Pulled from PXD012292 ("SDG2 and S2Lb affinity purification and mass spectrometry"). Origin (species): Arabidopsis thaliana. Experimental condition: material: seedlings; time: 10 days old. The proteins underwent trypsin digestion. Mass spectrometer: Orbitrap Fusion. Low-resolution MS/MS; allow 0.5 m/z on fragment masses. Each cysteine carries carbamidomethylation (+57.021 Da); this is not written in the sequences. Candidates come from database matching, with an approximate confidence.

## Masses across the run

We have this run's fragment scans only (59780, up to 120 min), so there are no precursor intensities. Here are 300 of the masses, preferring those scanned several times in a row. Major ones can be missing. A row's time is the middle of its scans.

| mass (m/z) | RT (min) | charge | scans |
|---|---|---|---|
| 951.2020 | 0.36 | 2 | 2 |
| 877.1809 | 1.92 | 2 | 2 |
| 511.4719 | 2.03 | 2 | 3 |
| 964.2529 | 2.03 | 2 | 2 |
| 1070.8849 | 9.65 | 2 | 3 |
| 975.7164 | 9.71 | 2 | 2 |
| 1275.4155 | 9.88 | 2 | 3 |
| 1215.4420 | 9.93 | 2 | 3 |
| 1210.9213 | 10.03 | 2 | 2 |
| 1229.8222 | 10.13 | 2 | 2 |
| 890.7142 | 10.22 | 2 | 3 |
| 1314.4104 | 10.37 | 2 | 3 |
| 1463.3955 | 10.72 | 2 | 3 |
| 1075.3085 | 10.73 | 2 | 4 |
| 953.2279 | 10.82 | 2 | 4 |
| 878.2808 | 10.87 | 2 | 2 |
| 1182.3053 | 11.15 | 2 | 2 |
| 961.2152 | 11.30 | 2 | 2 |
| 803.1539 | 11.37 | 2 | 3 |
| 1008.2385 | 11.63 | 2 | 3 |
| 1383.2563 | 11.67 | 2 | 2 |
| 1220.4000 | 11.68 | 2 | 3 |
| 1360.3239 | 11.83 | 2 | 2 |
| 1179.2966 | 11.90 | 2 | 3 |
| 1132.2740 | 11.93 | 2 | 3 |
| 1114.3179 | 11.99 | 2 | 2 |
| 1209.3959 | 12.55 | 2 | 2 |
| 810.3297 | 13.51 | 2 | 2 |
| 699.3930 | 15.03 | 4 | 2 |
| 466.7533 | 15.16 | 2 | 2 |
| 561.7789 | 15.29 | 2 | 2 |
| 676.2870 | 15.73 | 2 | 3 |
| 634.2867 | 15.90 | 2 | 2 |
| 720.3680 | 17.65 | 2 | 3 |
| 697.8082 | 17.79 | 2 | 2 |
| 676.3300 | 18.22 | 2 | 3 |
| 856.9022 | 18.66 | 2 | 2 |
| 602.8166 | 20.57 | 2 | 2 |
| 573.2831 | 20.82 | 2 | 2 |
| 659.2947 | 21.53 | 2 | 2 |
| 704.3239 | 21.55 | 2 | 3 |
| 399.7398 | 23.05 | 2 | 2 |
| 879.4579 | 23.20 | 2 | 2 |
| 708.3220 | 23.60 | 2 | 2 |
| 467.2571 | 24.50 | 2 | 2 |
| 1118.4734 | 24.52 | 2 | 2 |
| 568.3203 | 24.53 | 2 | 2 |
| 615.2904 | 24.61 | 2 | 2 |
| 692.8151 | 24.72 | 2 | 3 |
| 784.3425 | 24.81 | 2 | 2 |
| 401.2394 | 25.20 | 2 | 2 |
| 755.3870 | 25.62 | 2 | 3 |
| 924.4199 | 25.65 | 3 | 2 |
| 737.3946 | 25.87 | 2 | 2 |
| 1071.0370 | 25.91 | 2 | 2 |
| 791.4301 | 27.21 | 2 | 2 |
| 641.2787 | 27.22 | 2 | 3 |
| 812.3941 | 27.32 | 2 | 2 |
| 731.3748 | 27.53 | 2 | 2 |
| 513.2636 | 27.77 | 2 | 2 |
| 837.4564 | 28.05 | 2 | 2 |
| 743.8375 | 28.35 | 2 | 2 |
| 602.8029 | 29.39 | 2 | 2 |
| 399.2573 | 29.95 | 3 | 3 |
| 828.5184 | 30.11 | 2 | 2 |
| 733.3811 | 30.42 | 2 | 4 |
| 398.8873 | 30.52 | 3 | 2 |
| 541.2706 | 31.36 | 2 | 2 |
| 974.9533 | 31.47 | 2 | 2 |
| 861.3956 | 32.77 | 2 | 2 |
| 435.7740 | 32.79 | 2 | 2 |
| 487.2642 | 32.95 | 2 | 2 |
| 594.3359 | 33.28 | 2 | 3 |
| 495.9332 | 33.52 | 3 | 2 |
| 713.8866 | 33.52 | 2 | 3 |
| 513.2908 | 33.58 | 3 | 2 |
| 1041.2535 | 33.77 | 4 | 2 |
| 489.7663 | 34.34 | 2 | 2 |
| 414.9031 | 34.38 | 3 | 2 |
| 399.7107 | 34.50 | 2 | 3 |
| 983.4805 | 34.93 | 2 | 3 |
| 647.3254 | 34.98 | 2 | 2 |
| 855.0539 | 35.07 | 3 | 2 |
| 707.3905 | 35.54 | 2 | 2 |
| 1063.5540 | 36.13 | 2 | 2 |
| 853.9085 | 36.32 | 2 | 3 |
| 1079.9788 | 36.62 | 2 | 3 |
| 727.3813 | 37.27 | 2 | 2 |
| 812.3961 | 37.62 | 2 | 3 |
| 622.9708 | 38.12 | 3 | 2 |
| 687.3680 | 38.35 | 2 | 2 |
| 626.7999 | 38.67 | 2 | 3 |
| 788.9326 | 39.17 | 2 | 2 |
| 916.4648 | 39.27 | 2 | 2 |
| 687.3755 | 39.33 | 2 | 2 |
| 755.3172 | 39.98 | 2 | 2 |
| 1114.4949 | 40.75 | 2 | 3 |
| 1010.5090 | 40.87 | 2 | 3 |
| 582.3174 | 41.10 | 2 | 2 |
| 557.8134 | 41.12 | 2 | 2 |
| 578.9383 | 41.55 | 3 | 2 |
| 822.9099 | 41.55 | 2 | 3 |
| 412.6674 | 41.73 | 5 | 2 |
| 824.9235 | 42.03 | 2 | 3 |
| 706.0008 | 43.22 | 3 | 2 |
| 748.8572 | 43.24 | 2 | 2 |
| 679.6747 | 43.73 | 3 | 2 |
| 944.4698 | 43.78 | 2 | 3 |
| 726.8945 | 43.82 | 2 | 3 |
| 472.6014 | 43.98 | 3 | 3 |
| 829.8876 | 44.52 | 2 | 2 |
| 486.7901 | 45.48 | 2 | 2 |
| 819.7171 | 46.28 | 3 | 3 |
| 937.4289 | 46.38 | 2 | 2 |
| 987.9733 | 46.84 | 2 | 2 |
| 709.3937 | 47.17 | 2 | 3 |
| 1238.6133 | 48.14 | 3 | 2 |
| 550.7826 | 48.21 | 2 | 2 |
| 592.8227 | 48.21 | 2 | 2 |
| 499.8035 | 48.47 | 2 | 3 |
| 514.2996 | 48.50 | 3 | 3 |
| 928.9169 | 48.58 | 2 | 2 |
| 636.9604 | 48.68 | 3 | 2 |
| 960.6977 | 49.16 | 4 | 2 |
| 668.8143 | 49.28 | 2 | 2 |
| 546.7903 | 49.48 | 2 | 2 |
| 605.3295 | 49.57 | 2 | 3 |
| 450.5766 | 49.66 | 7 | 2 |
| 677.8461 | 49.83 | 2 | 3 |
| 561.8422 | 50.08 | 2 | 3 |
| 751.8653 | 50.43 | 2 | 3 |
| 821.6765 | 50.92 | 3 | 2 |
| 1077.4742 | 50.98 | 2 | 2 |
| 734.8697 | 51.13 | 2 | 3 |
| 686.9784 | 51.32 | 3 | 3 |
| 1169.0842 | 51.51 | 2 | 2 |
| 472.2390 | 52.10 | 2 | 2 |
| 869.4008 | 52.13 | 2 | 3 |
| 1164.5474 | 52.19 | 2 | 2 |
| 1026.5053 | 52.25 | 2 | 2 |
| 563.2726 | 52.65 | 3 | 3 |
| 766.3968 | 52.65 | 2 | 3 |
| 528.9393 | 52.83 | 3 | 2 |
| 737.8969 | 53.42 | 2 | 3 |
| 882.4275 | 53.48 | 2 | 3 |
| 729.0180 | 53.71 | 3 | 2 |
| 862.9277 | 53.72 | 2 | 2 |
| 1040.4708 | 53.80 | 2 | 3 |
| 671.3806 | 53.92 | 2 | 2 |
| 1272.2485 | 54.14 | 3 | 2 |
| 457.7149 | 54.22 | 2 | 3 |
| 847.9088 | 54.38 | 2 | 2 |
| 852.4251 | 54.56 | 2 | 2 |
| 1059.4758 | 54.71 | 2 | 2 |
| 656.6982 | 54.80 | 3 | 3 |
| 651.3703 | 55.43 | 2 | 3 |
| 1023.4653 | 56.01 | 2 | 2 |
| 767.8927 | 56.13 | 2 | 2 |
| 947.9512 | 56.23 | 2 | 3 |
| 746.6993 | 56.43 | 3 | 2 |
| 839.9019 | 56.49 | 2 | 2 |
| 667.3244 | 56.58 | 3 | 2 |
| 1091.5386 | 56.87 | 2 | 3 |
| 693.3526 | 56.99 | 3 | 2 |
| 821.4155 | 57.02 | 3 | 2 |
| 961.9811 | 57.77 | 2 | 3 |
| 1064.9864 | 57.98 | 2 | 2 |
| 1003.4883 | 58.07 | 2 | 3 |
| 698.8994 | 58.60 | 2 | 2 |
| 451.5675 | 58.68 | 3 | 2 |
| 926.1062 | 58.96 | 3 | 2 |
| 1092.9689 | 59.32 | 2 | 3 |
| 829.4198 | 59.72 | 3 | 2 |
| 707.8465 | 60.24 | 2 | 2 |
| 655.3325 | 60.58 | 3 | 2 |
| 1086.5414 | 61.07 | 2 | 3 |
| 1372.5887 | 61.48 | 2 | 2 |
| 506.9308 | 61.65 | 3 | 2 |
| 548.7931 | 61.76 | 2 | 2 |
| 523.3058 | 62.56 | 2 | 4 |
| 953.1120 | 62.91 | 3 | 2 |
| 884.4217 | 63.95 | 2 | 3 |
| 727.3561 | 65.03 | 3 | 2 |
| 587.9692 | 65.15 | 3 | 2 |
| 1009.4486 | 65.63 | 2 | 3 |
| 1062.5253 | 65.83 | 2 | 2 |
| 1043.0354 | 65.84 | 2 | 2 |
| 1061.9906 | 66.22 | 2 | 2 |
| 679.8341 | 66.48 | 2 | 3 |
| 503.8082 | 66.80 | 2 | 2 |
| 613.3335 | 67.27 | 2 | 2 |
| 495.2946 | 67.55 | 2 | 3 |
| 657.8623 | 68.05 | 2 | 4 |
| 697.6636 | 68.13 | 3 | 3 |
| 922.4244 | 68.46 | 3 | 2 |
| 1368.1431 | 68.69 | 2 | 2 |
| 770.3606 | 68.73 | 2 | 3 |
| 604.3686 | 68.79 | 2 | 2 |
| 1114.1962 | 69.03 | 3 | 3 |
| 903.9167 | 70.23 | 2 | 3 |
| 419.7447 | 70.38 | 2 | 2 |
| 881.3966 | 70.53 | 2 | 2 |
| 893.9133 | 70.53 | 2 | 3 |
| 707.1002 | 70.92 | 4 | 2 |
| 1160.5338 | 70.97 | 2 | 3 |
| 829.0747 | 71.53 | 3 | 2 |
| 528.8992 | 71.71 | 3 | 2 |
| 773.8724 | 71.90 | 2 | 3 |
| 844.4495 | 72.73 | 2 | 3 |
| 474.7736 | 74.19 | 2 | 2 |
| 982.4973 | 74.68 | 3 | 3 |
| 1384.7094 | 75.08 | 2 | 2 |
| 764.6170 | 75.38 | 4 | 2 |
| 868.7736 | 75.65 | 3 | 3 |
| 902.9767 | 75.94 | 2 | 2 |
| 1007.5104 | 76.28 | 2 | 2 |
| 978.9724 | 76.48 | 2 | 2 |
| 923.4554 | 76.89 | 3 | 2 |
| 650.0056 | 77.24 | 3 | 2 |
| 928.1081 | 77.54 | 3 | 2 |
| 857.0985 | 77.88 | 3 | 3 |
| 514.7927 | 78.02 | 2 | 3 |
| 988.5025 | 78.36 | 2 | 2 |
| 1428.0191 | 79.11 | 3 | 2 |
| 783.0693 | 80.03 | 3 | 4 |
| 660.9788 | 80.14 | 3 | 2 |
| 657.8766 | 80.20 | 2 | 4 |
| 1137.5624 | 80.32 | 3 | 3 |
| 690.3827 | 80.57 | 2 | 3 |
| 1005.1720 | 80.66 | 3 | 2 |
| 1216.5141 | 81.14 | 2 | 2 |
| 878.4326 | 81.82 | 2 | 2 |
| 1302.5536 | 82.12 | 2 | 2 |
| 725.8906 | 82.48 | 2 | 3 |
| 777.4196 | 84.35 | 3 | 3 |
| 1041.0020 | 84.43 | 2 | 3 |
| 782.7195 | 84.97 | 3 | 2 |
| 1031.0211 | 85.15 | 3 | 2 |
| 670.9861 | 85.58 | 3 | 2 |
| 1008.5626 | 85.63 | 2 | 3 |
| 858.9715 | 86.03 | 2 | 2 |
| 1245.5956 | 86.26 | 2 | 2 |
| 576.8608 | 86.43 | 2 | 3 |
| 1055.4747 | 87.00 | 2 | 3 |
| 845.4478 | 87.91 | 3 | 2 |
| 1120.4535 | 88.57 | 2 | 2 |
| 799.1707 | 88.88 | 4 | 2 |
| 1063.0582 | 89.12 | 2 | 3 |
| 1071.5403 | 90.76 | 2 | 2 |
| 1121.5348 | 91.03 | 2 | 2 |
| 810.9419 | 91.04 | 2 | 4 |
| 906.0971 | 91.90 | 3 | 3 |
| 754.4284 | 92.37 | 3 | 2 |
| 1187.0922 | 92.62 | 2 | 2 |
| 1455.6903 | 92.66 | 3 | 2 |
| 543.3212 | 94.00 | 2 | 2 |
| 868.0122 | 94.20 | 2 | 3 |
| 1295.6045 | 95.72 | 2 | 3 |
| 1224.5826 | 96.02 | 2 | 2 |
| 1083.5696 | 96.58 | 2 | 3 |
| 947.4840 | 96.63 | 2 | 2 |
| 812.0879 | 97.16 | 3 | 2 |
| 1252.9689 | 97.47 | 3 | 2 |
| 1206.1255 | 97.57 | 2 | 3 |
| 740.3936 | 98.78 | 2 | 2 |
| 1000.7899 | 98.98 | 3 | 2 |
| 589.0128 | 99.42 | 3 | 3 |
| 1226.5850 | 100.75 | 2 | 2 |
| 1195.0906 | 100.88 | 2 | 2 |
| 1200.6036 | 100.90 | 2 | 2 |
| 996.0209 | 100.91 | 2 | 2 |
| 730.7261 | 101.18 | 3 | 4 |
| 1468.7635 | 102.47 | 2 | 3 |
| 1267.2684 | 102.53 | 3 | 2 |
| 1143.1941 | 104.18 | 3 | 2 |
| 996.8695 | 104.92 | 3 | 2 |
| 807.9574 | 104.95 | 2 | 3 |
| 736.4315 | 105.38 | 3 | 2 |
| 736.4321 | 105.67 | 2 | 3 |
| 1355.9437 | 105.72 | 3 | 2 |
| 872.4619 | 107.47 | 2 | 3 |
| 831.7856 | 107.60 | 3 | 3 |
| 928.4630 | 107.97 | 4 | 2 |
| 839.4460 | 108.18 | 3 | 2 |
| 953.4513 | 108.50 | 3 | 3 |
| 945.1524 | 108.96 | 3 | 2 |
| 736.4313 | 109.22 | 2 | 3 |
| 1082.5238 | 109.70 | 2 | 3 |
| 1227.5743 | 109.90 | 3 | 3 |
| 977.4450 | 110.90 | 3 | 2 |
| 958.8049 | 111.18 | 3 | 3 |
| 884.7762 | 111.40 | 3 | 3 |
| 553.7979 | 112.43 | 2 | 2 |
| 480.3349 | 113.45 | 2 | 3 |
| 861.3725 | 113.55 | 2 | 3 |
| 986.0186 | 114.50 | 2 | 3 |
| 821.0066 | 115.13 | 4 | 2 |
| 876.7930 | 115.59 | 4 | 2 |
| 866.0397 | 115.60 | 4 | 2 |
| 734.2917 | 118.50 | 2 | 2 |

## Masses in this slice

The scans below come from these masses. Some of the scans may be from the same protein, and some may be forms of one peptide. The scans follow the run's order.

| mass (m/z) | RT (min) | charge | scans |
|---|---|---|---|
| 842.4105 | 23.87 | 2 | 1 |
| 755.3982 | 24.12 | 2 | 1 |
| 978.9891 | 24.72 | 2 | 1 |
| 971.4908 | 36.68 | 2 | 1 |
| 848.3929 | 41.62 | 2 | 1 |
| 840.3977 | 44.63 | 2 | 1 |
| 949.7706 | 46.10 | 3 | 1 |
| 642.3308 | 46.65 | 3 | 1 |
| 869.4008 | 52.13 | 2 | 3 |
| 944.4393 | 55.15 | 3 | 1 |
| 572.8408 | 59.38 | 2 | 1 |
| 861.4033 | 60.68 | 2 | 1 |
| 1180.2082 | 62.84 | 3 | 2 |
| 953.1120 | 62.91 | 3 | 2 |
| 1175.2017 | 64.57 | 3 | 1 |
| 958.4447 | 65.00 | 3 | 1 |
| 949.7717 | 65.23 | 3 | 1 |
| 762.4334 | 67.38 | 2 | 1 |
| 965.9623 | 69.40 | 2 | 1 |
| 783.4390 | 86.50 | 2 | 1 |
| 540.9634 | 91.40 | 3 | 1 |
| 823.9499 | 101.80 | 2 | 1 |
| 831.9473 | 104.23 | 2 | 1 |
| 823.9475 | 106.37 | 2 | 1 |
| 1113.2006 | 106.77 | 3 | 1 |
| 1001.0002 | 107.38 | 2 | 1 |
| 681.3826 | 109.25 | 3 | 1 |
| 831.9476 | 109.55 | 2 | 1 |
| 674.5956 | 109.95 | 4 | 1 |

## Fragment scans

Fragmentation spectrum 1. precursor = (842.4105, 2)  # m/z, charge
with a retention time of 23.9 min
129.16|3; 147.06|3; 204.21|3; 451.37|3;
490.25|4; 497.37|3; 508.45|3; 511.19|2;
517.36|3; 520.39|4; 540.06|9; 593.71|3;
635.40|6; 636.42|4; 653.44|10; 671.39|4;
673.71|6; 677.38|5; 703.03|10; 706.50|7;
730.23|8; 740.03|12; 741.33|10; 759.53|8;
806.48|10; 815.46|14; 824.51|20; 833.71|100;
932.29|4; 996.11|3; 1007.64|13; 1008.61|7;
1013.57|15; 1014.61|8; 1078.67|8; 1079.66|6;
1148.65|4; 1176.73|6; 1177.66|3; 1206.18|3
Sequence: [+42.0106]-HAEKYPTPPAVCSGK (uncertain, 40%); or something else (uncertain, 60%)
Peak assignments: [(129.16, "y1-H2O"), (147.06, "y1"), (204.21, "y2"), (451.37, "y4"), (490.25, "b4-H2O"), (508.45, "b4"), (653.44, "b5-H2O"), (671.39, "b5"), (741.33, "b13++"), (815.46, "y8"), (833.71, "precursor-H2O++"), (1013.57, "y10"), (1014.61, "y10 isotope"), (1176.73, "y11"), (1177.66, "y11 isotope")]

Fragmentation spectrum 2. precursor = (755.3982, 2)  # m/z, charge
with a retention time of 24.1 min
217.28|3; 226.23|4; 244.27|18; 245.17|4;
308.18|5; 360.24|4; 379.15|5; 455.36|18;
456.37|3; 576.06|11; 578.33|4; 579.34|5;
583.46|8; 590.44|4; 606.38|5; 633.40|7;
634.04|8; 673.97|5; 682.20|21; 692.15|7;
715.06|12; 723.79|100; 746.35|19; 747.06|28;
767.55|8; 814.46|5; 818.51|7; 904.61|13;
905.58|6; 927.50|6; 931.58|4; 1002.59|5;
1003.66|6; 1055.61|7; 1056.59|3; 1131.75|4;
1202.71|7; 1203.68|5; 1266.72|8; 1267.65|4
Sequence: FPDM[+15.9949]VHALKPNPK (secure, 99%)
Peak assignments: [(217.28, "a2"), (226.23, "y2-H2O"), (244.27, "y2"), (245.17, "b2"), (360.24, "b3"), (455.36, "y4"), (456.37, "y4 isotope"), (576.06, "y10++"), (578.33, "a5"), (583.46, "y5"), (606.38, "b5"), (633.40, "y11++"), (682.20, "y12++"), (746.35, "precursor-H2O++"), (767.55, "y7"), (814.46, "b7"), (904.61, "y8"), (905.58, "y8 isotope"), (927.50, "b8"), (1003.66, "y9"), (1055.61, "b9"), (1056.59, "b9 isotope"), (1266.72, "b11"), (1267.65, "b11 isotope")]

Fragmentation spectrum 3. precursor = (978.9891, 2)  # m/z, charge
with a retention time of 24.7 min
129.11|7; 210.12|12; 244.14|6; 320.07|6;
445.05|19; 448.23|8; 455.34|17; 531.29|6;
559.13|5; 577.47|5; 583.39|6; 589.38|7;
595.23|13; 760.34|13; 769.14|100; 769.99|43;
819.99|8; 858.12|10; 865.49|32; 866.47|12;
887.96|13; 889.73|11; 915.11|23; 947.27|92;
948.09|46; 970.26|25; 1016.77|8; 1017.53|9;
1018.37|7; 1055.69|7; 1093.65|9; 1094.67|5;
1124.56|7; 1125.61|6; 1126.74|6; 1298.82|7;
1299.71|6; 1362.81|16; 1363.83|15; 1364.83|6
Relative to scan 2, the neutral mass is about 447.18 Da heavier. Recurring here: that scan's y2, y4 and y5.
Sequence: DGM[+15.9949]KFPDM[+15.9949]VHALKPNPK (probable, 90%)
Peak assignments: [(129.11, "y1-H2O"), (244.14, "y2"), (320.07, "b3"), (448.23, "b4"), (455.34, "y4"), (577.47, "b5-H2O"), (583.39, "y5"), (595.23, "b5"), (970.26, "precursor-H2O++"), (1362.81, "y12"), (1363.83, "y12 isotope")]

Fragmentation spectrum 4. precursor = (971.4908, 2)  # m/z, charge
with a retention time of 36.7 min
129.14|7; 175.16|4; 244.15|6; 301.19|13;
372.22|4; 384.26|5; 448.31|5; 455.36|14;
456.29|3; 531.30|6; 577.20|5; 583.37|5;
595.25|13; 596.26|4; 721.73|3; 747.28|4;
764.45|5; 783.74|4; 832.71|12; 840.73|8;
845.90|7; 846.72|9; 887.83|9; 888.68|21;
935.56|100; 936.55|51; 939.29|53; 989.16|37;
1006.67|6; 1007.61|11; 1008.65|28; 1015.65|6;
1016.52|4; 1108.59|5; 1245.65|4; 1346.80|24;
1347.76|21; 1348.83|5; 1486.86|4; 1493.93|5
Sequence: DGM[+15.9949]KFPDMVHALKPNPK isolated at M+1 (probable, 90%)
Peak assignments: [(129.14, "y1-H2O"), (244.15, "y2"), (448.31, "b4"), (455.36, "y4"), (456.29, "y4 isotope"), (577.20, "b5-H2O"), (583.37, "y5"), (595.25, "b5"), (596.26, "b5 isotope"), (840.73, "b15-H2O++"), (1245.65, "b11"), (1346.80, "y12"), (1347.76, "y12 isotope"), (1486.86, "b13"), (1493.93, "y13")]

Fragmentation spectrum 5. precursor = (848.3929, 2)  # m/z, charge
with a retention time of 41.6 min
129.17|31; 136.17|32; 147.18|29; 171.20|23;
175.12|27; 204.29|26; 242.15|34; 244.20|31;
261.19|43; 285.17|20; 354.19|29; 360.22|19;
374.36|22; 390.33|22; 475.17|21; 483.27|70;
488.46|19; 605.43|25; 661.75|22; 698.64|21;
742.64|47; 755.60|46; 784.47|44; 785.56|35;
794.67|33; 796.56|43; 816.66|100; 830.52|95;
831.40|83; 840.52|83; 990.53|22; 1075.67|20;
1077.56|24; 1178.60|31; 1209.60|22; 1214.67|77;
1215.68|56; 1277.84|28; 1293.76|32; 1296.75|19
Sequence: HM[+15.9949]DGSGVNTYMLINK (outside chance, 30%); or H[+15.9949]MDGSGVNTYMLINK (outside chance, 10%); or something else (uncertain, 60%)
Peak assignments, taking the likeliest candidate: [(129.17, "y1-H2O"), (136.17, "Y immonium"), (147.18, "y1"), (261.19, "y2"), (285.17, "b2"), (374.36, "y3"), (605.43, "b11++"), (661.75, "b12++"), (1077.56, "y9-H2O"), (1209.60, "b11"), (1296.75, "y12")]

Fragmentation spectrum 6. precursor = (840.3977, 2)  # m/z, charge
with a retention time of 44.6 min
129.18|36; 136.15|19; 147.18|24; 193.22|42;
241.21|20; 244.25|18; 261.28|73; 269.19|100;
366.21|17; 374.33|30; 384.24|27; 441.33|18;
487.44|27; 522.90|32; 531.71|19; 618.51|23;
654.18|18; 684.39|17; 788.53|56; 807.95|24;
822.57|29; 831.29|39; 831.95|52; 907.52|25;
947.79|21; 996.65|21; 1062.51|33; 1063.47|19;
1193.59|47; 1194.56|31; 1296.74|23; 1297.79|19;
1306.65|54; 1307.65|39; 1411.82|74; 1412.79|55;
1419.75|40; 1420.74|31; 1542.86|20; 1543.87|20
Sequence: HMDGSGVNTYMLINK (secure, 99%)
Peak assignments: [(129.18, "y1-H2O"), (136.15, "Y immonium"), (147.18, "y1"), (241.21, "a2"), (244.25, "y2-NH3"), (261.28, "y2"), (269.19, "b2"), (366.21, "b3-H2O"), (374.33, "y3"), (384.24, "b3"), (441.33, "b4"), (487.44, "y4"), (618.51, "y5"), (654.18, "b12++"), (684.39, "b7"), (831.29, "precursor-H2O++"), (996.65, "y8"), (1062.51, "b10"), (1063.47, "b10 isotope"), (1193.59, "b11"), (1194.56, "b11 isotope"), (1296.74, "y12"), (1297.79, "y12 isotope"), (1306.65, "b12"), (1307.65, "b12 isotope"), (1411.82, "y13"), (1412.79, "y13 isotope"), (1419.75, "b13"), (1420.74, "b13 isotope"), (1542.86, "y14"), (1543.87, "y14 isotope")]

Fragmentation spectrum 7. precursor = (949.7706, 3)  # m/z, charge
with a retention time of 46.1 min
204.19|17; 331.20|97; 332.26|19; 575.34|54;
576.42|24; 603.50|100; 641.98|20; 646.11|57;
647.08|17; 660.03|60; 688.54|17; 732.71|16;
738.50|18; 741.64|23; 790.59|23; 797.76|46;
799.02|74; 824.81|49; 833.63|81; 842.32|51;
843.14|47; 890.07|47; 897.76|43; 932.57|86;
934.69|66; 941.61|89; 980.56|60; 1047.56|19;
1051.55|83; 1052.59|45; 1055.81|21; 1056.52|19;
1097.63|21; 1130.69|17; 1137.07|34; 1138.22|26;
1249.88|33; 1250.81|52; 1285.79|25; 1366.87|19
Sequence: VGGTNHSHATQDLYDSIAAGNYPEW[+15.9949]K (uncertain, 40%); or something else (uncertain, 60%)
Peak assignments: [(331.20, "y2-H2O"), (575.34, "y4"), (576.42, "y4 isotope"), (603.50, "b12++"), (660.03, "b13++"), (732.71, "y19+++ or b14-H2O++"), (738.50, "y5"), (741.64, "b14++"), (799.02, "b15++"), (842.32, "b16++"), (890.07, "b17-H2O++"), (897.76, "y24+++"), (934.69, "b18++"), (980.56, "y8"), (1051.55, "y9"), (1052.59, "y9 isotope"), (1055.81, "b21++"), (1137.07, "b22++"), (1249.88, "b24++"), (1366.87, "y12")]

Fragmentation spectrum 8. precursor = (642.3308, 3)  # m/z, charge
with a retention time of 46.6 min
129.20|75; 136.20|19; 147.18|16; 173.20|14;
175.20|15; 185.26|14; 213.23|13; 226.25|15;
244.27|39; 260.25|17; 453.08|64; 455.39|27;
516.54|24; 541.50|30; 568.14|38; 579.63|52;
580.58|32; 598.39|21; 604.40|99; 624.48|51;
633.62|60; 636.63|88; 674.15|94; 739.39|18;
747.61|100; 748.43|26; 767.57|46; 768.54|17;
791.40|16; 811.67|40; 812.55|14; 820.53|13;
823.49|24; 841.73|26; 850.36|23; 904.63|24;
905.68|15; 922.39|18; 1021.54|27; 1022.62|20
Relative to scan 2, this peptide measures about 415.19 Da heavier. The peaks in common include that scan's y2, y4, y7 and y8. Moved by the same mass: that scan's b5 to 1021.54 (b9 here).
Sequence: DGMKFPDMVHALKPNPK (secure, 99%)
Peak assignments: [(129.20, "y1-H2O"), (147.18, "y1"), (173.20, "b2"), (226.25, "y2-H2O"), (244.27, "y2"), (453.08, "y8++"), (455.39, "y4"), (541.50, "y14+++"), (568.14, "y10++"), (604.40, "y16+++"), (636.63, "precursor-H2O+++"), (674.15, "y12++"), (747.61, "y13++"), (767.57, "y7"), (768.54, "y7 isotope"), (791.40, "b7"), (811.67, "y14++"), (841.73, "b15++"), (904.63, "y8"), (922.39, "b8"), (1021.54, "b9"), (1022.62, "b9 isotope")]

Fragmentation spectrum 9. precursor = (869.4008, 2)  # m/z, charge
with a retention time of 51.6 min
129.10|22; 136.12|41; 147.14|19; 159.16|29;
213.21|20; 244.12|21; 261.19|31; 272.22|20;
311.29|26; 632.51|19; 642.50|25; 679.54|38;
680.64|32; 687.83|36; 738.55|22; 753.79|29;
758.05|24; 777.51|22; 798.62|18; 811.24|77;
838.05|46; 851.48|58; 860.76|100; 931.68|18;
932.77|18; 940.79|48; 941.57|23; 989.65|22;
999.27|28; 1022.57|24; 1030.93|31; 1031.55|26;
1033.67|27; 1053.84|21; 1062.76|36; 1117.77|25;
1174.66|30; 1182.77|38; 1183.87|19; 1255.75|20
Sequence: [+42.0106]-HMDGSGVNTYM[+15.9949]LINK (outside chance, 30%); or something else (favoured, 70%)
Peak assignments: [(129.10, "y1-H2O"), (136.12, "Y immonium"), (147.14, "y1"), (244.12, "y2-NH3"), (261.19, "y2"), (311.29, "b2"), (860.76, "precursor-H2O++"), (1255.75, "y11")]

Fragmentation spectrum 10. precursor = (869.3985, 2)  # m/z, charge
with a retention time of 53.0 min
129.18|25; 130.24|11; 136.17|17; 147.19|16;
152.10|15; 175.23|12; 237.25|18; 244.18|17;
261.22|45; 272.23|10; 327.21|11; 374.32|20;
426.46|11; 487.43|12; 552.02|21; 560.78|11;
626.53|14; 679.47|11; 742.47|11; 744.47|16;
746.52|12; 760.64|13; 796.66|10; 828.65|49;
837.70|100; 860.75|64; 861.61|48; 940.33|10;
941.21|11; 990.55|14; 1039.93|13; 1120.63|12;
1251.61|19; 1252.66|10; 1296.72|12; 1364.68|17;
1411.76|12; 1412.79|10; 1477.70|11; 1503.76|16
Against scan 6, this peptide measures about 58.00 Da heavier. Recurring here: scan 6's y1, y2, y3, y4, y12 and y13. Shifted by that mass: that scan's b2 to 327.21, b7 to 742.47, b10 to 1120.63, b11 to 1251.61, b12 to 1364.68.
Sequence: [+42.0106]-HM[+15.9949]DGSGVNTYMLINK (favoured, 75%); or [+42.0106]-H[+15.9949]MDGSGVNTYMLINK (outside chance, 5%); or something else (outside chance, 20%)
Peak assignments, taking the likeliest candidate: [(129.18, "y1-H2O"), (136.17, "Y immonium"), (147.19, "y1"), (152.10, "a1"), (244.18, "y2-NH3"), (261.22, "y2"), (327.21, "b2"), (374.32, "y3"), (487.43, "y4"), (560.78, "b10++"), (626.53, "b11++"), (742.47, "b7"), (796.66, "b14++"), (860.75, "precursor-H2O++"), (1120.63, "b10"), (1251.61, "b11"), (1252.66, "b11 isotope"), (1296.72, "y12"), (1364.68, "b12"), (1411.76, "y13"), (1412.79, "y13 isotope"), (1477.70, "b13")]

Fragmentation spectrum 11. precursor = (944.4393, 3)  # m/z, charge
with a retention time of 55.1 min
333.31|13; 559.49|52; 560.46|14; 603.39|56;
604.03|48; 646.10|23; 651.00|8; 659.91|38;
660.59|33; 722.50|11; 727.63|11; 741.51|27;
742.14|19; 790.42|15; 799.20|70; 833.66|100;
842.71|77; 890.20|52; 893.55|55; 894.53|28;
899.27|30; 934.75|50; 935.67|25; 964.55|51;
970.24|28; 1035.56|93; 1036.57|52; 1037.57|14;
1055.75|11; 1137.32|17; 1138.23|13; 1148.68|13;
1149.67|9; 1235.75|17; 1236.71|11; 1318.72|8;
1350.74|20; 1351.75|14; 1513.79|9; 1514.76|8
Sequence: VGGTNHSHATQDLYDSIAAGNYPEWK (secure, 99%)
Peak assignments: [(333.31, "y2"), (559.49, "y4"), (560.46, "y4 isotope"), (603.39, "b12++"), (651.00, "b13-H2O++"), (659.91, "b13++"), (722.50, "y5"), (741.51, "b14++"), (790.42, "b8"), (799.20, "b15++"), (842.71, "b16++"), (893.55, "y7"), (894.53, "y7 isotope"), (899.27, "b17++"), (934.75, "b18++"), (964.55, "y8"), (970.24, "b19++"), (1035.56, "y9"), (1036.57, "y9 isotope"), (1055.75, "b21++"), (1137.32, "b22++"), (1148.68, "y10"), (1149.67, "y10 isotope"), (1235.75, "y11"), (1236.71, "y11 isotope"), (1318.72, "b13"), (1350.74, "y12"), (1351.75, "y12 isotope"), (1513.79, "y13"), (1514.76, "y13 isotope")]

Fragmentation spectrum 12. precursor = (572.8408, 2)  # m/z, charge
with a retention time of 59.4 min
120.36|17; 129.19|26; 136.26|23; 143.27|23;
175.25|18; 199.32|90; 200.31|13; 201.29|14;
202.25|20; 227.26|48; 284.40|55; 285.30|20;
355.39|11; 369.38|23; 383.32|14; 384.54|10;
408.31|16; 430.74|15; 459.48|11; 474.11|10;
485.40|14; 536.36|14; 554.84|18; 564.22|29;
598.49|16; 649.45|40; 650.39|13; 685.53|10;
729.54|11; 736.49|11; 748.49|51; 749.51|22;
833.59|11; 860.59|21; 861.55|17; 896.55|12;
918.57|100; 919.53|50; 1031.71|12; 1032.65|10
Sequence: LLGIVLQTCK (secure, 99%)
Peak assignments: [(129.19, "y1-H2O"), (199.32, "a2"), (227.26, "b2"), (284.40, "b3"), (369.38, "a4"), (408.31, "y3"), (536.36, "y4"), (564.22, "precursor-H2O++"), (649.45, "y5"), (650.39, "y5 isotope"), (748.49, "y6"), (749.51, "y6 isotope"), (861.55, "y7"), (918.57, "y8"), (919.53, "y8 isotope"), (1031.71, "y9")]

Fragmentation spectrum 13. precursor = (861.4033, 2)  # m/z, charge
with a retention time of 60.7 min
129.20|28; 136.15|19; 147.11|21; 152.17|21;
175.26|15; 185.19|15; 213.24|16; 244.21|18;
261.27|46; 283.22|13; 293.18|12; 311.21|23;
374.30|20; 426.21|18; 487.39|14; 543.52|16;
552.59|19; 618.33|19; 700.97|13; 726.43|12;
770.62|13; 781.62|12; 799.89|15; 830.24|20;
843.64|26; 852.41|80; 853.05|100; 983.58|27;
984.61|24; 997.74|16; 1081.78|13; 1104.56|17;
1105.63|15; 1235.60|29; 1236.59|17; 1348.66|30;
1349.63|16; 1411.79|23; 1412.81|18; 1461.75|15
Compared with scan 6, this peptide measures about 42.01 Da heavier. Recurring here: scan 6's y1, y2, y3, y4 and y13. Shifted by that mass: scan 6's b2 to 311.21, b3 to 426.21, b7 to 726.43, b10 to 1104.56, b11 to 1235.60.
Sequence: [+42.0106]-HMDGSGVNTYMLINK (favoured, 70%); or something else (outside chance, 30%)
Peak assignments: [(129.20, "y1-H2O"), (136.15, "Y immonium"), (147.11, "y1"), (152.17, "a1"), (244.21, "y2-NH3"), (261.27, "y2"), (283.22, "a2"), (293.18, "b2-H2O"), (311.21, "b2"), (374.30, "y3"), (426.21, "b3"), (487.39, "y4"), (618.33, "y5 or b11++"), (726.43, "b7"), (781.62, "y6"), (852.41, "precursor-H2O++"), (1104.56, "b10"), (1105.63, "b10 isotope"), (1235.60, "b11"), (1236.59, "b11 isotope"), (1348.66, "b12"), (1349.63, "b12 isotope"), (1411.79, "y13"), (1412.81, "y13 isotope"), (1461.75, "b13")]

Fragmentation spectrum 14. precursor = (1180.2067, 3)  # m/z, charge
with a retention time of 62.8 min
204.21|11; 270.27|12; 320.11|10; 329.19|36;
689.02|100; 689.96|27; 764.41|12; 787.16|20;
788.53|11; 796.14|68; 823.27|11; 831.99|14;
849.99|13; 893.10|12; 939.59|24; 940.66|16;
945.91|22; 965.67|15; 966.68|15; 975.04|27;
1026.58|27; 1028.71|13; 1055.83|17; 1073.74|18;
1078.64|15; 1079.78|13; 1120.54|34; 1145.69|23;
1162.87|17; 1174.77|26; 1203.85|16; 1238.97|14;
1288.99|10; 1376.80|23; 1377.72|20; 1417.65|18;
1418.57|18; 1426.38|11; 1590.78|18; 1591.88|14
Sequence: YRPASSYNSPFFTTNSGAPVW[+31.9898]NNNSSMTVGPR (outside chance, 20%); or YRPASSYNSPFFTTNSGAPVWNNNSSM[+31.9898]TVGPR (outside chance, 15%); or something else (favoured, 65%)
Peak assignments, taking the likeliest candidate: [(320.11, "b2"), (329.19, "y3"), (796.14, "y14++"), (939.59, "b17++ or b8"), (975.04, "b18++"), (1026.58, "b9"), (1238.97, "b22++"), (1417.65, "b12"), (1418.57, "b12 isotope"), (1590.78, "y14"), (1591.88, "y14 isotope")]

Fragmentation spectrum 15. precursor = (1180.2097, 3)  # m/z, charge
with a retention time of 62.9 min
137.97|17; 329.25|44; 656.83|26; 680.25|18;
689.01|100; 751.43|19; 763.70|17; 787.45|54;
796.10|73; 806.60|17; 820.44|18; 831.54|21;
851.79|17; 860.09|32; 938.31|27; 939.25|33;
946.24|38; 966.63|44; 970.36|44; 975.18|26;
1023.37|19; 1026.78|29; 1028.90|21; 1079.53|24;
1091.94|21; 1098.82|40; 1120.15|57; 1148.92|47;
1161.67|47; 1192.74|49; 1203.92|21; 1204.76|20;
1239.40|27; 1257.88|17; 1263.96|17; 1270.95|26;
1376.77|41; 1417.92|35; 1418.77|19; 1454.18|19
Sequence: YRPASSYNSPFFTTNSGAPVW[+15.9949]NNNSSM[+15.9949]TVGPR (outside chance, 35%); or something else (favoured, 65%)
Peak assignments: [(329.25, "y3"), (763.70, "y7"), (796.10, "y14++"), (831.54, "y15++"), (860.09, "y16++"), (975.18, "b18++"), (1026.78, "b9"), (1192.74, "y11"), (1270.95, "b11"), (1417.92, "b12"), (1418.77, "b12 isotope")]

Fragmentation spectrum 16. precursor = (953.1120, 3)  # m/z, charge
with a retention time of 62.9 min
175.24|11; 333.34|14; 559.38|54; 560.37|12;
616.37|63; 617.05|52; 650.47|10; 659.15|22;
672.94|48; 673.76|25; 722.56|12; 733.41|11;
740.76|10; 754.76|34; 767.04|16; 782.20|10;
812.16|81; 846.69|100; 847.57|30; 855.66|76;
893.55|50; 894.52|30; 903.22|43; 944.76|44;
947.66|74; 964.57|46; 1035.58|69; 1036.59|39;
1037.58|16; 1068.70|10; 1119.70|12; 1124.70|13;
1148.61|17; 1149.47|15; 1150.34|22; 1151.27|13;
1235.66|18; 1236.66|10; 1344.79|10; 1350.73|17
Sequence: unidentified

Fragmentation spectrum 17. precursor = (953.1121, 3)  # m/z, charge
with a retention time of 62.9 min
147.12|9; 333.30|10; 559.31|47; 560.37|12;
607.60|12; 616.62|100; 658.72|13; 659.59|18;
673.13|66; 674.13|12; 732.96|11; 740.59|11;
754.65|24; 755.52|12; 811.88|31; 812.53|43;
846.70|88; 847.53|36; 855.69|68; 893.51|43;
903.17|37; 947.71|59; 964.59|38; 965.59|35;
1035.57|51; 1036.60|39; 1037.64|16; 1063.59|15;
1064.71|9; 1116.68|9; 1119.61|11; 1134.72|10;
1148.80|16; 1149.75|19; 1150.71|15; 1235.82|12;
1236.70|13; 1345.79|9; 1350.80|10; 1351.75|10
Sequence: unknown

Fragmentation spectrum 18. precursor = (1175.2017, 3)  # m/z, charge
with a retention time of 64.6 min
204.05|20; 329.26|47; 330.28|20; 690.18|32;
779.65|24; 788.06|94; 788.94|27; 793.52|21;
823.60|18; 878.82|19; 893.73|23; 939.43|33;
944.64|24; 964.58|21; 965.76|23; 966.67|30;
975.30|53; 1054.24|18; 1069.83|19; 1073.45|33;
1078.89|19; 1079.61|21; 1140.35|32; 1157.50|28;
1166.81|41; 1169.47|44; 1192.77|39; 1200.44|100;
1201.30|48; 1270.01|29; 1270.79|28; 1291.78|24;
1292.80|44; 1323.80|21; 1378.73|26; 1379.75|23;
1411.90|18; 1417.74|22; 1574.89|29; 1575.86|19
Sequence: YRPASSYNSPFFTTN[+0.9840]SGAPVWNNNSSM[+15.9949]TVGPR (favoured, 75%); or something else (outside chance, 25%)
Peak assignments: [(329.26, "y3"), (690.18, "y12++"), (788.06, "y14++"), (823.60, "y15++"), (939.43, "b8"), (964.58, "y9"), (966.67, "b18-H2O++"), (975.30, "b18++"), (1054.24, "y20++"), (1073.45, "b20++"), (1078.89, "y10"), (1157.50, "b21-H2O++"), (1166.81, "b21++"), (1169.47, "precursor-H2O+++"), (1192.77, "y11"), (1378.73, "y12"), (1379.75, "y12 isotope"), (1417.74, "b12"), (1574.89, "y14"), (1575.86, "y14 isotope")]

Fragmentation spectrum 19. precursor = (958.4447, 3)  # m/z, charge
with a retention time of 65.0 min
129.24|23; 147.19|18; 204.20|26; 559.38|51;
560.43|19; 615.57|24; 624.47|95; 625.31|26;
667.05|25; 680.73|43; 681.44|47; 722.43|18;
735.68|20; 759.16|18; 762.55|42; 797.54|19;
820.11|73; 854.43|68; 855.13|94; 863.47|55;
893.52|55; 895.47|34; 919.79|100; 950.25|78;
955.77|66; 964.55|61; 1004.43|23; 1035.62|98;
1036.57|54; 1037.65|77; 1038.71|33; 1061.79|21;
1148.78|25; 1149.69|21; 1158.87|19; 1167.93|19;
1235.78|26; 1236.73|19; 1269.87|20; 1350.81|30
Sequence: no peptide assigned

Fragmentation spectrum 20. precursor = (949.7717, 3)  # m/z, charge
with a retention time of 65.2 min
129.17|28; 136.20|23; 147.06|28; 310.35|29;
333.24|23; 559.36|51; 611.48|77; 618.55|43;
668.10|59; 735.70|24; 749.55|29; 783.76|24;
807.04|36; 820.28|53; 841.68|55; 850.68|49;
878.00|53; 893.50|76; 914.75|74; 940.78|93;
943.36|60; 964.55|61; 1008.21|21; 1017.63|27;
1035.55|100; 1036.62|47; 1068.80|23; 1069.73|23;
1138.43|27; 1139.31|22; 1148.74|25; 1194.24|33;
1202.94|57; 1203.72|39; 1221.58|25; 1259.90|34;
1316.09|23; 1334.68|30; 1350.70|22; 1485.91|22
Sequence: VGGTNHSH[+15.9949]ATQDLYDSIAAGNYPEWK (outside chance, 20%); or VGGTNH[+15.9949]SHATQDLYDSIAAGNYPEWK (outside chance, 15%); or something else (favoured, 65%)
Peak assignments, taking the likeliest candidate: [(129.17, "a2 or y1-H2O"), (136.20, "Y immonium"), (147.06, "y1"), (333.24, "y2"), (559.36, "y4"), (611.48, "b12++"), (618.55, "y11++"), (668.10, "b13++"), (749.55, "b14++"), (807.04, "b15++"), (850.68, "b16++"), (893.50, "y7"), (964.55, "y8"), (1017.63, "y9-H2O"), (1035.55, "y9"), (1036.62, "y9 isotope"), (1148.74, "y10"), (1221.58, "b12"), (1334.68, "b13"), (1350.70, "y12")]

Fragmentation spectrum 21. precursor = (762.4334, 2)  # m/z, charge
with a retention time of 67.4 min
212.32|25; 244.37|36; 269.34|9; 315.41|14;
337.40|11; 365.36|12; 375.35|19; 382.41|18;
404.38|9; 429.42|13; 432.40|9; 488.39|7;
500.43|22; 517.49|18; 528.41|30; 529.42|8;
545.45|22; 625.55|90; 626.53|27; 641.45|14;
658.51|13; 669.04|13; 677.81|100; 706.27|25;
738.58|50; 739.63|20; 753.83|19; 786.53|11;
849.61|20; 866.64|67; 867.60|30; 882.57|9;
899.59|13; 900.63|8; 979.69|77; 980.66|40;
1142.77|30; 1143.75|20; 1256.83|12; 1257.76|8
Sequence: LGPNYLQLPVNAPK (secure, 99%)
Peak assignments: [(244.37, "y2"), (315.41, "y3"), (365.36, "b4-NH3"), (382.41, "b4"), (429.42, "y4"), (517.49, "a5"), (528.41, "y5"), (529.42, "y5 isotope"), (545.45, "b5"), (625.55, "y6"), (626.53, "y6 isotope"), (641.45, "b6-NH3"), (658.51, "b6"), (677.81, "y12++"), (706.27, "y13++"), (738.58, "y7"), (739.63, "y7 isotope"), (753.83, "precursor-H2O++"), (786.53, "b7"), (849.61, "y8-NH3"), (866.64, "y8"), (867.60, "y8 isotope"), (882.57, "b8-NH3"), (899.59, "b8"), (900.63, "b8 isotope"), (979.69, "y9"), (980.66, "y9 isotope"), (1142.77, "y10"), (1143.75, "y10 isotope"), (1256.83, "y11"), (1257.76, "y11 isotope")]

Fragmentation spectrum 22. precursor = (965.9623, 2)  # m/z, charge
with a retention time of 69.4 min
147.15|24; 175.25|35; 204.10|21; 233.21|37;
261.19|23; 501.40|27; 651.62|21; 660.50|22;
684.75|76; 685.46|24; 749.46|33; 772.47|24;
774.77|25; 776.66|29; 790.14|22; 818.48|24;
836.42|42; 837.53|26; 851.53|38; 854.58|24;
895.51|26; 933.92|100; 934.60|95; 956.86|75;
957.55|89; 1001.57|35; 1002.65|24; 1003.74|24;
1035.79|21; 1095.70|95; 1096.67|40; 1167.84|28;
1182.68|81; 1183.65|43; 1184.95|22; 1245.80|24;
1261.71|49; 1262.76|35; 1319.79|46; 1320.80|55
Sequence: M[+15.9949]GFFLHSPFPSSEIYR (probable, 90%)
Peak assignments: [(175.25, "y1"), (651.62, "y11-H2O++"), (660.50, "y11++"), (749.46, "b6"), (818.48, "b7-H2O"), (836.42, "b7"), (837.53, "b7 isotope"), (851.53, "y7"), (956.86, "precursor-H2O++"), (1095.70, "y9"), (1096.67, "y9 isotope"), (1182.68, "y10"), (1183.65, "y10 isotope"), (1319.79, "y11")]

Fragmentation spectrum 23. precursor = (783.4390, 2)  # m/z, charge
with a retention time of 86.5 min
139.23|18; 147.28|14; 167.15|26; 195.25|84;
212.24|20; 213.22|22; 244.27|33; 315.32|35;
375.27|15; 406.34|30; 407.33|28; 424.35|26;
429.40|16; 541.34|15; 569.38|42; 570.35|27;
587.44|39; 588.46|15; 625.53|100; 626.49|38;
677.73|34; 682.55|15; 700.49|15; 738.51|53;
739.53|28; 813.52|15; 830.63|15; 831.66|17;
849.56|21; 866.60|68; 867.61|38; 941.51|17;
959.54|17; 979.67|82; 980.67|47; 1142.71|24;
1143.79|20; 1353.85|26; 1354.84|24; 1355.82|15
Sequence: [+42.0106]-LGPNYLQLPVNAPK (uncertain, 40%); or something else (uncertain, 60%)
Peak assignments: [(147.28, "y1"), (195.25, "b2-H2O"), (213.22, "b2"), (244.27, "y2"), (315.32, "y3"), (406.34, "b4-H2O"), (424.35, "b4"), (429.40, "y4"), (569.38, "b5-H2O"), (587.44, "b5"), (588.46, "b5 isotope"), (625.53, "y6"), (626.49, "y6 isotope"), (677.73, "y12++"), (682.55, "b6-H2O"), (700.49, "b6"), (738.51, "y7"), (739.53, "y7 isotope"), (849.56, "y8-NH3"), (866.60, "y8"), (867.61, "y8 isotope"), (941.51, "b8"), (979.67, "y9"), (980.67, "y9 isotope"), (1142.71, "y10"), (1143.79, "y10 isotope"), (1353.85, "y12"), (1354.84, "y12 isotope")]

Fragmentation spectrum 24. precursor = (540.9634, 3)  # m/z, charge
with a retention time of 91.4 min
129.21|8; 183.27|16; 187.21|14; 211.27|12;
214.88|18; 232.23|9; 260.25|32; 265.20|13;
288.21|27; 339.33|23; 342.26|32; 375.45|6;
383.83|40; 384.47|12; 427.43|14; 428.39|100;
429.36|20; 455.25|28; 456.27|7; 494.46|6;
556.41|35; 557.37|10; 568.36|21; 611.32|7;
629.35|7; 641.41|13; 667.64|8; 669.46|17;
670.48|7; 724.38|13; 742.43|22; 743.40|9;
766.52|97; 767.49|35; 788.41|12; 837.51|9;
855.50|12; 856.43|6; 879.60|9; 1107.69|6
Sequence: TWPEDILPLQPVGR (secure, 99%)
Peak assignments: [(214.88, "y4++"), (232.23, "y2"), (260.25, "a2"), (288.21, "b2"), (383.83, "y7++"), (428.39, "y4 or b7++"), (556.41, "y5"), (557.37, "y5 isotope"), (611.32, "b5-H2O"), (629.35, "b5"), (667.64, "y12++"), (669.46, "y6"), (670.48, "y6 isotope"), (724.38, "b6-H2O or b13++"), (742.43, "b6"), (743.40, "b6 isotope"), (766.52, "y7"), (767.49, "y7 isotope"), (837.51, "b7-H2O"), (855.50, "b7"), (856.43, "b7 isotope"), (879.60, "y8"), (1107.69, "y10")]

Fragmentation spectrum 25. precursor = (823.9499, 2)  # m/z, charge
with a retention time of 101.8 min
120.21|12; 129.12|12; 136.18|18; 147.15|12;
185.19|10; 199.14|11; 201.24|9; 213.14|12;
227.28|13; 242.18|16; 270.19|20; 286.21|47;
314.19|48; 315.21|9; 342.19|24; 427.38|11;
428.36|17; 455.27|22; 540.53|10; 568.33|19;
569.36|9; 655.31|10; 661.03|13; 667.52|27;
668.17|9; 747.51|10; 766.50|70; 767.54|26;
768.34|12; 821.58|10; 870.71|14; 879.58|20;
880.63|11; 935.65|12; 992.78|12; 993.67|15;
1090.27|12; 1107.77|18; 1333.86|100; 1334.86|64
Sequence: [+26.0157]-TWPEDILPLQPVGR (outside chance, 35%); or something else (favoured, 65%)
Peak assignments: [(286.21, "a2"), (314.19, "b2"), (428.36, "y4"), (540.53, "b4"), (655.31, "b5"), (667.52, "y12++"), (766.50, "y7"), (767.54, "y7 isotope"), (879.58, "y8"), (880.63, "y8 isotope"), (992.78, "y9"), (1107.77, "y10"), (1333.86, "y12"), (1334.86, "y12 isotope")]

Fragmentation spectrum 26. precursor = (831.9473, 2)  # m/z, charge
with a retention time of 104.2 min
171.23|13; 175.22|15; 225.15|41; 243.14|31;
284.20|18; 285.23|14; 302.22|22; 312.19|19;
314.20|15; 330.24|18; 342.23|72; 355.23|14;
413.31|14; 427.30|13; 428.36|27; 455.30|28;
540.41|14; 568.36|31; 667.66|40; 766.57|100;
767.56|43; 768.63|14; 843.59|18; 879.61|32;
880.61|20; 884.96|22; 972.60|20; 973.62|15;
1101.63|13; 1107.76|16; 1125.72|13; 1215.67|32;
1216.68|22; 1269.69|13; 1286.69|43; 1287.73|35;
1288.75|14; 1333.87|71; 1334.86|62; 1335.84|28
Relative to scan 24, the neutral mass is about 42.01 Da heavier. Shared peaks include that scan's y7, y8, y10 and y12++. Shifted by that mass: that scan's b2 to 330.24.
Sequence: [+42.0106]-TWPEDILPLQPVGR (favoured, 75%); or something else (outside chance, 25%)
Peak assignments: [(175.22, "y1"), (302.22, "a2"), (312.19, "b2-H2O"), (314.20, "y3-NH3"), (330.24, "b2"), (427.30, "b3"), (428.36, "y4"), (667.66, "y12++"), (766.57, "y7"), (767.56, "y7 isotope"), (879.61, "y8"), (880.61, "y8 isotope"), (1107.76, "y10"), (1333.87, "y12"), (1334.86, "y12 isotope")]

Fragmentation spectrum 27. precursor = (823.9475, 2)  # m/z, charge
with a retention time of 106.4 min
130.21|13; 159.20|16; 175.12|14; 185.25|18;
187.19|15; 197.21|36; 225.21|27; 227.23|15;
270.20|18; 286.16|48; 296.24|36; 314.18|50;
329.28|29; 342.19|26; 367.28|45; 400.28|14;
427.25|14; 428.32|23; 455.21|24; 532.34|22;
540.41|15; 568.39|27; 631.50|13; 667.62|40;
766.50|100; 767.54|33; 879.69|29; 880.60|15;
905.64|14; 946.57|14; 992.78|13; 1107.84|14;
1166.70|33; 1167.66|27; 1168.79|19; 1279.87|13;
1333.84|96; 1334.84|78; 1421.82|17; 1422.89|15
Compared with scan 24, this peptide measures about 26.01 Da heavier. Recurring here: scan 24's y7, y8, y10 and y12++. Shifted by that mass: that scan's b2 to 314.18.
Sequence: [+26.0157]-TWPEDILPLQPVGR (probable, 85%); or something else (outside chance, 15%)
Peak assignments: [(159.20, "W immonium"), (175.12, "y1"), (286.16, "a2"), (296.24, "b2-H2O"), (314.18, "b2"), (428.32, "y4"), (540.41, "b4"), (667.62, "y12++"), (766.50, "y7"), (767.54, "y7 isotope"), (879.69, "y8"), (880.60, "y8 isotope"), (992.78, "y9"), (1107.84, "y10"), (1333.84, "y12"), (1334.84, "y12 isotope")]

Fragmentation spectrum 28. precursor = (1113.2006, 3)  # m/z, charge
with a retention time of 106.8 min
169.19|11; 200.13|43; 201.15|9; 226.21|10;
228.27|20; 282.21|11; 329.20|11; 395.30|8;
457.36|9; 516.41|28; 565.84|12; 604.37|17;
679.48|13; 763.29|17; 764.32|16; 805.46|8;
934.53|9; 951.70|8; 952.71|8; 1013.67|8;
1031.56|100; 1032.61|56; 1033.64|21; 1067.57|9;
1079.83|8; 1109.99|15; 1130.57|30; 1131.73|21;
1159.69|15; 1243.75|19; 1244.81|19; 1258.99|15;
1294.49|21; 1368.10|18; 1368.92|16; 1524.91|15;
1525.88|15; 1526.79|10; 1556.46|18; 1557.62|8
Sequence: NIDNFFAENEQLAFCPAIIVPGIHYSDDK (probable, 90%)
Peak assignments: [(200.13, "a2"), (228.27, "b2"), (457.36, "b4"), (516.41, "y9++"), (565.84, "y10++"), (604.37, "b5"), (763.29, "y14++"), (805.46, "b7-NH3"), (934.53, "y8"), (951.70, "b8"), (1013.67, "y9-H2O"), (1031.56, "y9"), (1032.61, "y9 isotope"), (1130.57, "y10"), (1131.73, "y10 isotope"), (1243.75, "y11"), (1244.81, "y11 isotope"), (1258.99, "y22++"), (1294.49, "y23++"), (1368.10, "y24++"), (1524.91, "y14"), (1525.88, "y14 isotope")]

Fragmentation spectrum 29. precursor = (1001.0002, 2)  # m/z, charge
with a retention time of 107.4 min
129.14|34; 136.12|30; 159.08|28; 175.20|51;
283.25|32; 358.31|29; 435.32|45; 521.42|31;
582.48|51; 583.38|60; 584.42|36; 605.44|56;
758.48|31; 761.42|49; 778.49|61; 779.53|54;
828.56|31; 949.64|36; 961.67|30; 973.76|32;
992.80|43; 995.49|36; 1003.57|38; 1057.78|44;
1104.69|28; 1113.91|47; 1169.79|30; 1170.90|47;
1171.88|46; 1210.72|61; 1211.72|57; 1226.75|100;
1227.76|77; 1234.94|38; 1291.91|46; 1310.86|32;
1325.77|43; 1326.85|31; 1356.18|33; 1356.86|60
Sequence: not identified

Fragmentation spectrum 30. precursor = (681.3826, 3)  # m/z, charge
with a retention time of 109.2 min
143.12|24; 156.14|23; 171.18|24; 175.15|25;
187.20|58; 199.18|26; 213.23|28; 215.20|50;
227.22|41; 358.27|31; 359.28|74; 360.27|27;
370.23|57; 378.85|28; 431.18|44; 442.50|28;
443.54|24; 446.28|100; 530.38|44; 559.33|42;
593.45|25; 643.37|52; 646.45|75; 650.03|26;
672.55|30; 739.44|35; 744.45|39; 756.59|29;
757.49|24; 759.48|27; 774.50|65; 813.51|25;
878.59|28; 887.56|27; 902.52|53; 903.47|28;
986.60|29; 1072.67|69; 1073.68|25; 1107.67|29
Sequence: ITPDFAVLLGLQQSLSPSR (secure, 99%)
Peak assignments: [(175.15, "y1"), (187.20, "a2"), (215.20, "b2"), (359.28, "y3"), (446.28, "y4"), (559.33, "y5"), (593.45, "y11++"), (646.45, "y6"), (650.03, "y12++"), (744.45, "b7"), (774.50, "y7"), (902.52, "y8"), (903.47, "y8 isotope"), (1072.67, "y10"), (1073.68, "y10 isotope")]

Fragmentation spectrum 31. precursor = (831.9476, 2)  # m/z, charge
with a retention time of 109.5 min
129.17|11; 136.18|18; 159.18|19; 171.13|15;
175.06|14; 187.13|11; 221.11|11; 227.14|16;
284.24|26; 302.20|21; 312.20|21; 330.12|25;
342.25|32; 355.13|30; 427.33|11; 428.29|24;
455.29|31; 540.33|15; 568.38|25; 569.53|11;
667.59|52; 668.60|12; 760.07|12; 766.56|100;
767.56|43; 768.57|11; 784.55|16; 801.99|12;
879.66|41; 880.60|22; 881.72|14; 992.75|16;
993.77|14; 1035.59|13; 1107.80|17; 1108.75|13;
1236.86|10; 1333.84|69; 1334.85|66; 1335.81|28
Relative to scan 24, the neutral mass is about 42.01 Da heavier. Recurring here: scan 24's y7, y8, y10 and y12++. Shifted by that mass: scan 24's b2 to 330.12, b6 to 784.55.
Sequence: [+42.0106]-TWPEDILPLQPVGR (favoured, 65%); or something else (outside chance, 35%)
Peak assignments: [(159.18, "W immonium"), (302.20, "a2"), (312.20, "b2-H2O"), (330.12, "b2"), (427.33, "b3"), (428.29, "y4"), (667.59, "y12++"), (766.56, "y7"), (767.56, "y7 isotope"), (784.55, "b6"), (879.66, "y8"), (880.60, "y8 isotope"), (992.75, "y9"), (1107.80, "y10"), (1108.75, "y10 isotope"), (1236.86, "y11"), (1333.84, "y12"), (1334.85, "y12 isotope")]

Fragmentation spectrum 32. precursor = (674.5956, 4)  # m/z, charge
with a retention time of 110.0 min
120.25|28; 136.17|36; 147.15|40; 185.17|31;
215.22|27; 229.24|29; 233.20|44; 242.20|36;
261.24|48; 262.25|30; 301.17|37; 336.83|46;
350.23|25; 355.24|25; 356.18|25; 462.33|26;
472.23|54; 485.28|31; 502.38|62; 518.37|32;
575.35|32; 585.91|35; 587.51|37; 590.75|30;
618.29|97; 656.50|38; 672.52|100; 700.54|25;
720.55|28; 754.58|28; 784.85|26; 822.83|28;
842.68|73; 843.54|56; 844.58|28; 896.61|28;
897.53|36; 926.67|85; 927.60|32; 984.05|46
Sequence: LFIQIIDPADEDKFDFDPLDVTK isolated at M+1 (secure, 99%)
Peak assignments: [(120.25, "F immonium"), (147.15, "y1"), (233.20, "a2"), (261.24, "b2"), (336.83, "y6++"), (356.18, "b3-H2O"), (462.33, "y4"), (485.28, "b4-NH3"), (502.38, "b4"), (575.35, "y5"), (585.91, "y15+++"), (618.29, "y16+++"), (656.50, "y17+++"), (672.52, "y6"), (700.54, "a6"), (720.55, "y12++"), (784.85, "y13++"), (842.68, "y14++"), (926.67, "y16++"), (984.05, "y17++")]

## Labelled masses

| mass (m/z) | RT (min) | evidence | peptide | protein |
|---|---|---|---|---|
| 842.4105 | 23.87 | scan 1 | [+42.0106]-HAEKYPTPPAVCSGK (only a guess) | CAT2, if the peptide is right |
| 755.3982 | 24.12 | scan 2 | FPDM[+15.9949]VHALKPNPK | CAT2 (or a close relative) |
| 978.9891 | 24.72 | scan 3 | DGM[+15.9949]KFPDM[+15.9949]VHALKPNPK | CAT2 (or a close relative) |
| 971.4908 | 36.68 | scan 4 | DGM[+15.9949]KFPDMVHALKPNPK isolated at M+1 | CAT2 (or a close relative) |
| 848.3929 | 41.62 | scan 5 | HM[+15.9949]DGSGVNTYMLINK (only a guess) | CAT2, if the peptide is right |
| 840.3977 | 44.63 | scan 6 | HMDGSGVNTYMLINK | CAT2 |
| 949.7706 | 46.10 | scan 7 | VGGTNHSHATQDLYDSIAAGNYPEW[+15.9949]K (only a guess) | CAT2, if the peptide is right |
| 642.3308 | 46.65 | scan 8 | DGMKFPDMVHALKPNPK | CAT2 (or a close relative) |
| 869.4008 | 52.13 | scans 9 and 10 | [+42.0106]-HM[+15.9949]DGSGVNTYMLINK (site uncertain) | CAT2 |
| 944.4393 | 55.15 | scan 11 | VGGTNHSHATQDLYDSIAAGNYPEWK | CAT2 |
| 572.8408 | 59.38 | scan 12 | LLGIVLQTCK | At3g59020 |
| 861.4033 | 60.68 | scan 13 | [+42.0106]-HMDGSGVNTYMLINK (uncertain) | CAT2, if the peptide is right |
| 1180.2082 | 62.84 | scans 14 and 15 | YRPASSYNSPFFTTNSGAPVW[+15.9949]NNNSSM[+15.9949]TVGPR (only a guess) | CAT2, if the peptide is right |
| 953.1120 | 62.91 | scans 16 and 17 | unlabelled | - |
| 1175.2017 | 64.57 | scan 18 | YRPASSYNSPFFTTN[+0.9840]SGAPVWNNNSSM[+15.9949]TVGPR (uncertain) | CAT2, if the peptide is right |
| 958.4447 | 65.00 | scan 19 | unlabelled | - |
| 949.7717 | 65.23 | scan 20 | VGGTNHSH[+15.9949]ATQDLYDSIAAGNYPEWK (only a guess) | CAT2, if the peptide is right |
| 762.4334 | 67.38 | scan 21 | LGPNYLQLPVNAPK | CAT2 (or a close relative) |
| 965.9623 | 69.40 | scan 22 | M[+15.9949]GFFLHSPFPSSEIYR | TPS7 |
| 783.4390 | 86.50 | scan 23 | [+42.0106]-LGPNYLQLPVNAPK (only a guess) | CAT2 (or a close relative), if the peptide is right |
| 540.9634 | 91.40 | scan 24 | TWPEDILPLQPVGR | CAT2 |
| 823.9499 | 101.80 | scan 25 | [+26.0157]-TWPEDILPLQPVGR (only a guess) | CAT2, if the peptide is right |
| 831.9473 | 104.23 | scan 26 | [+42.0106]-TWPEDILPLQPVGR (uncertain) | CAT2, if the peptide is right |
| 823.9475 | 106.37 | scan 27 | [+26.0157]-TWPEDILPLQPVGR | CAT2 |
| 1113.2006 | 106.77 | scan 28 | NIDNFFAENEQLAFCPAIIVPGIHYSDDK | CAT2 |
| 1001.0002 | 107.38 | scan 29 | unlabelled | - |
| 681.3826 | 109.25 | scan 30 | ITPDFAVLLGLQQSLSPSR | SUFE1 |
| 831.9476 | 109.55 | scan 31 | [+42.0106]-TWPEDILPLQPVGR (uncertain) | CAT2, if the peptide is right |
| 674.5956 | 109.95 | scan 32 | LFIQIIDPADEDKFDFDPLDVTK isolated at M+1 | CAT2 |

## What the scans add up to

- Scans 2, 3, 4, 6, 8, 10, 11, 21, 24, 27, 28 and 32: 8 peptides of Catalase-2 (CAT2, P25819). These scans cover residues 147-163, 201-215, 243-305, 311-339 and 356-369 of its 492 residues. 3 of the peptides could also come from a close relative. Scans 1, 5, 7, 9, 13, 14, 15, 18, 20, 23, 25, 26 and 31 may belong here too.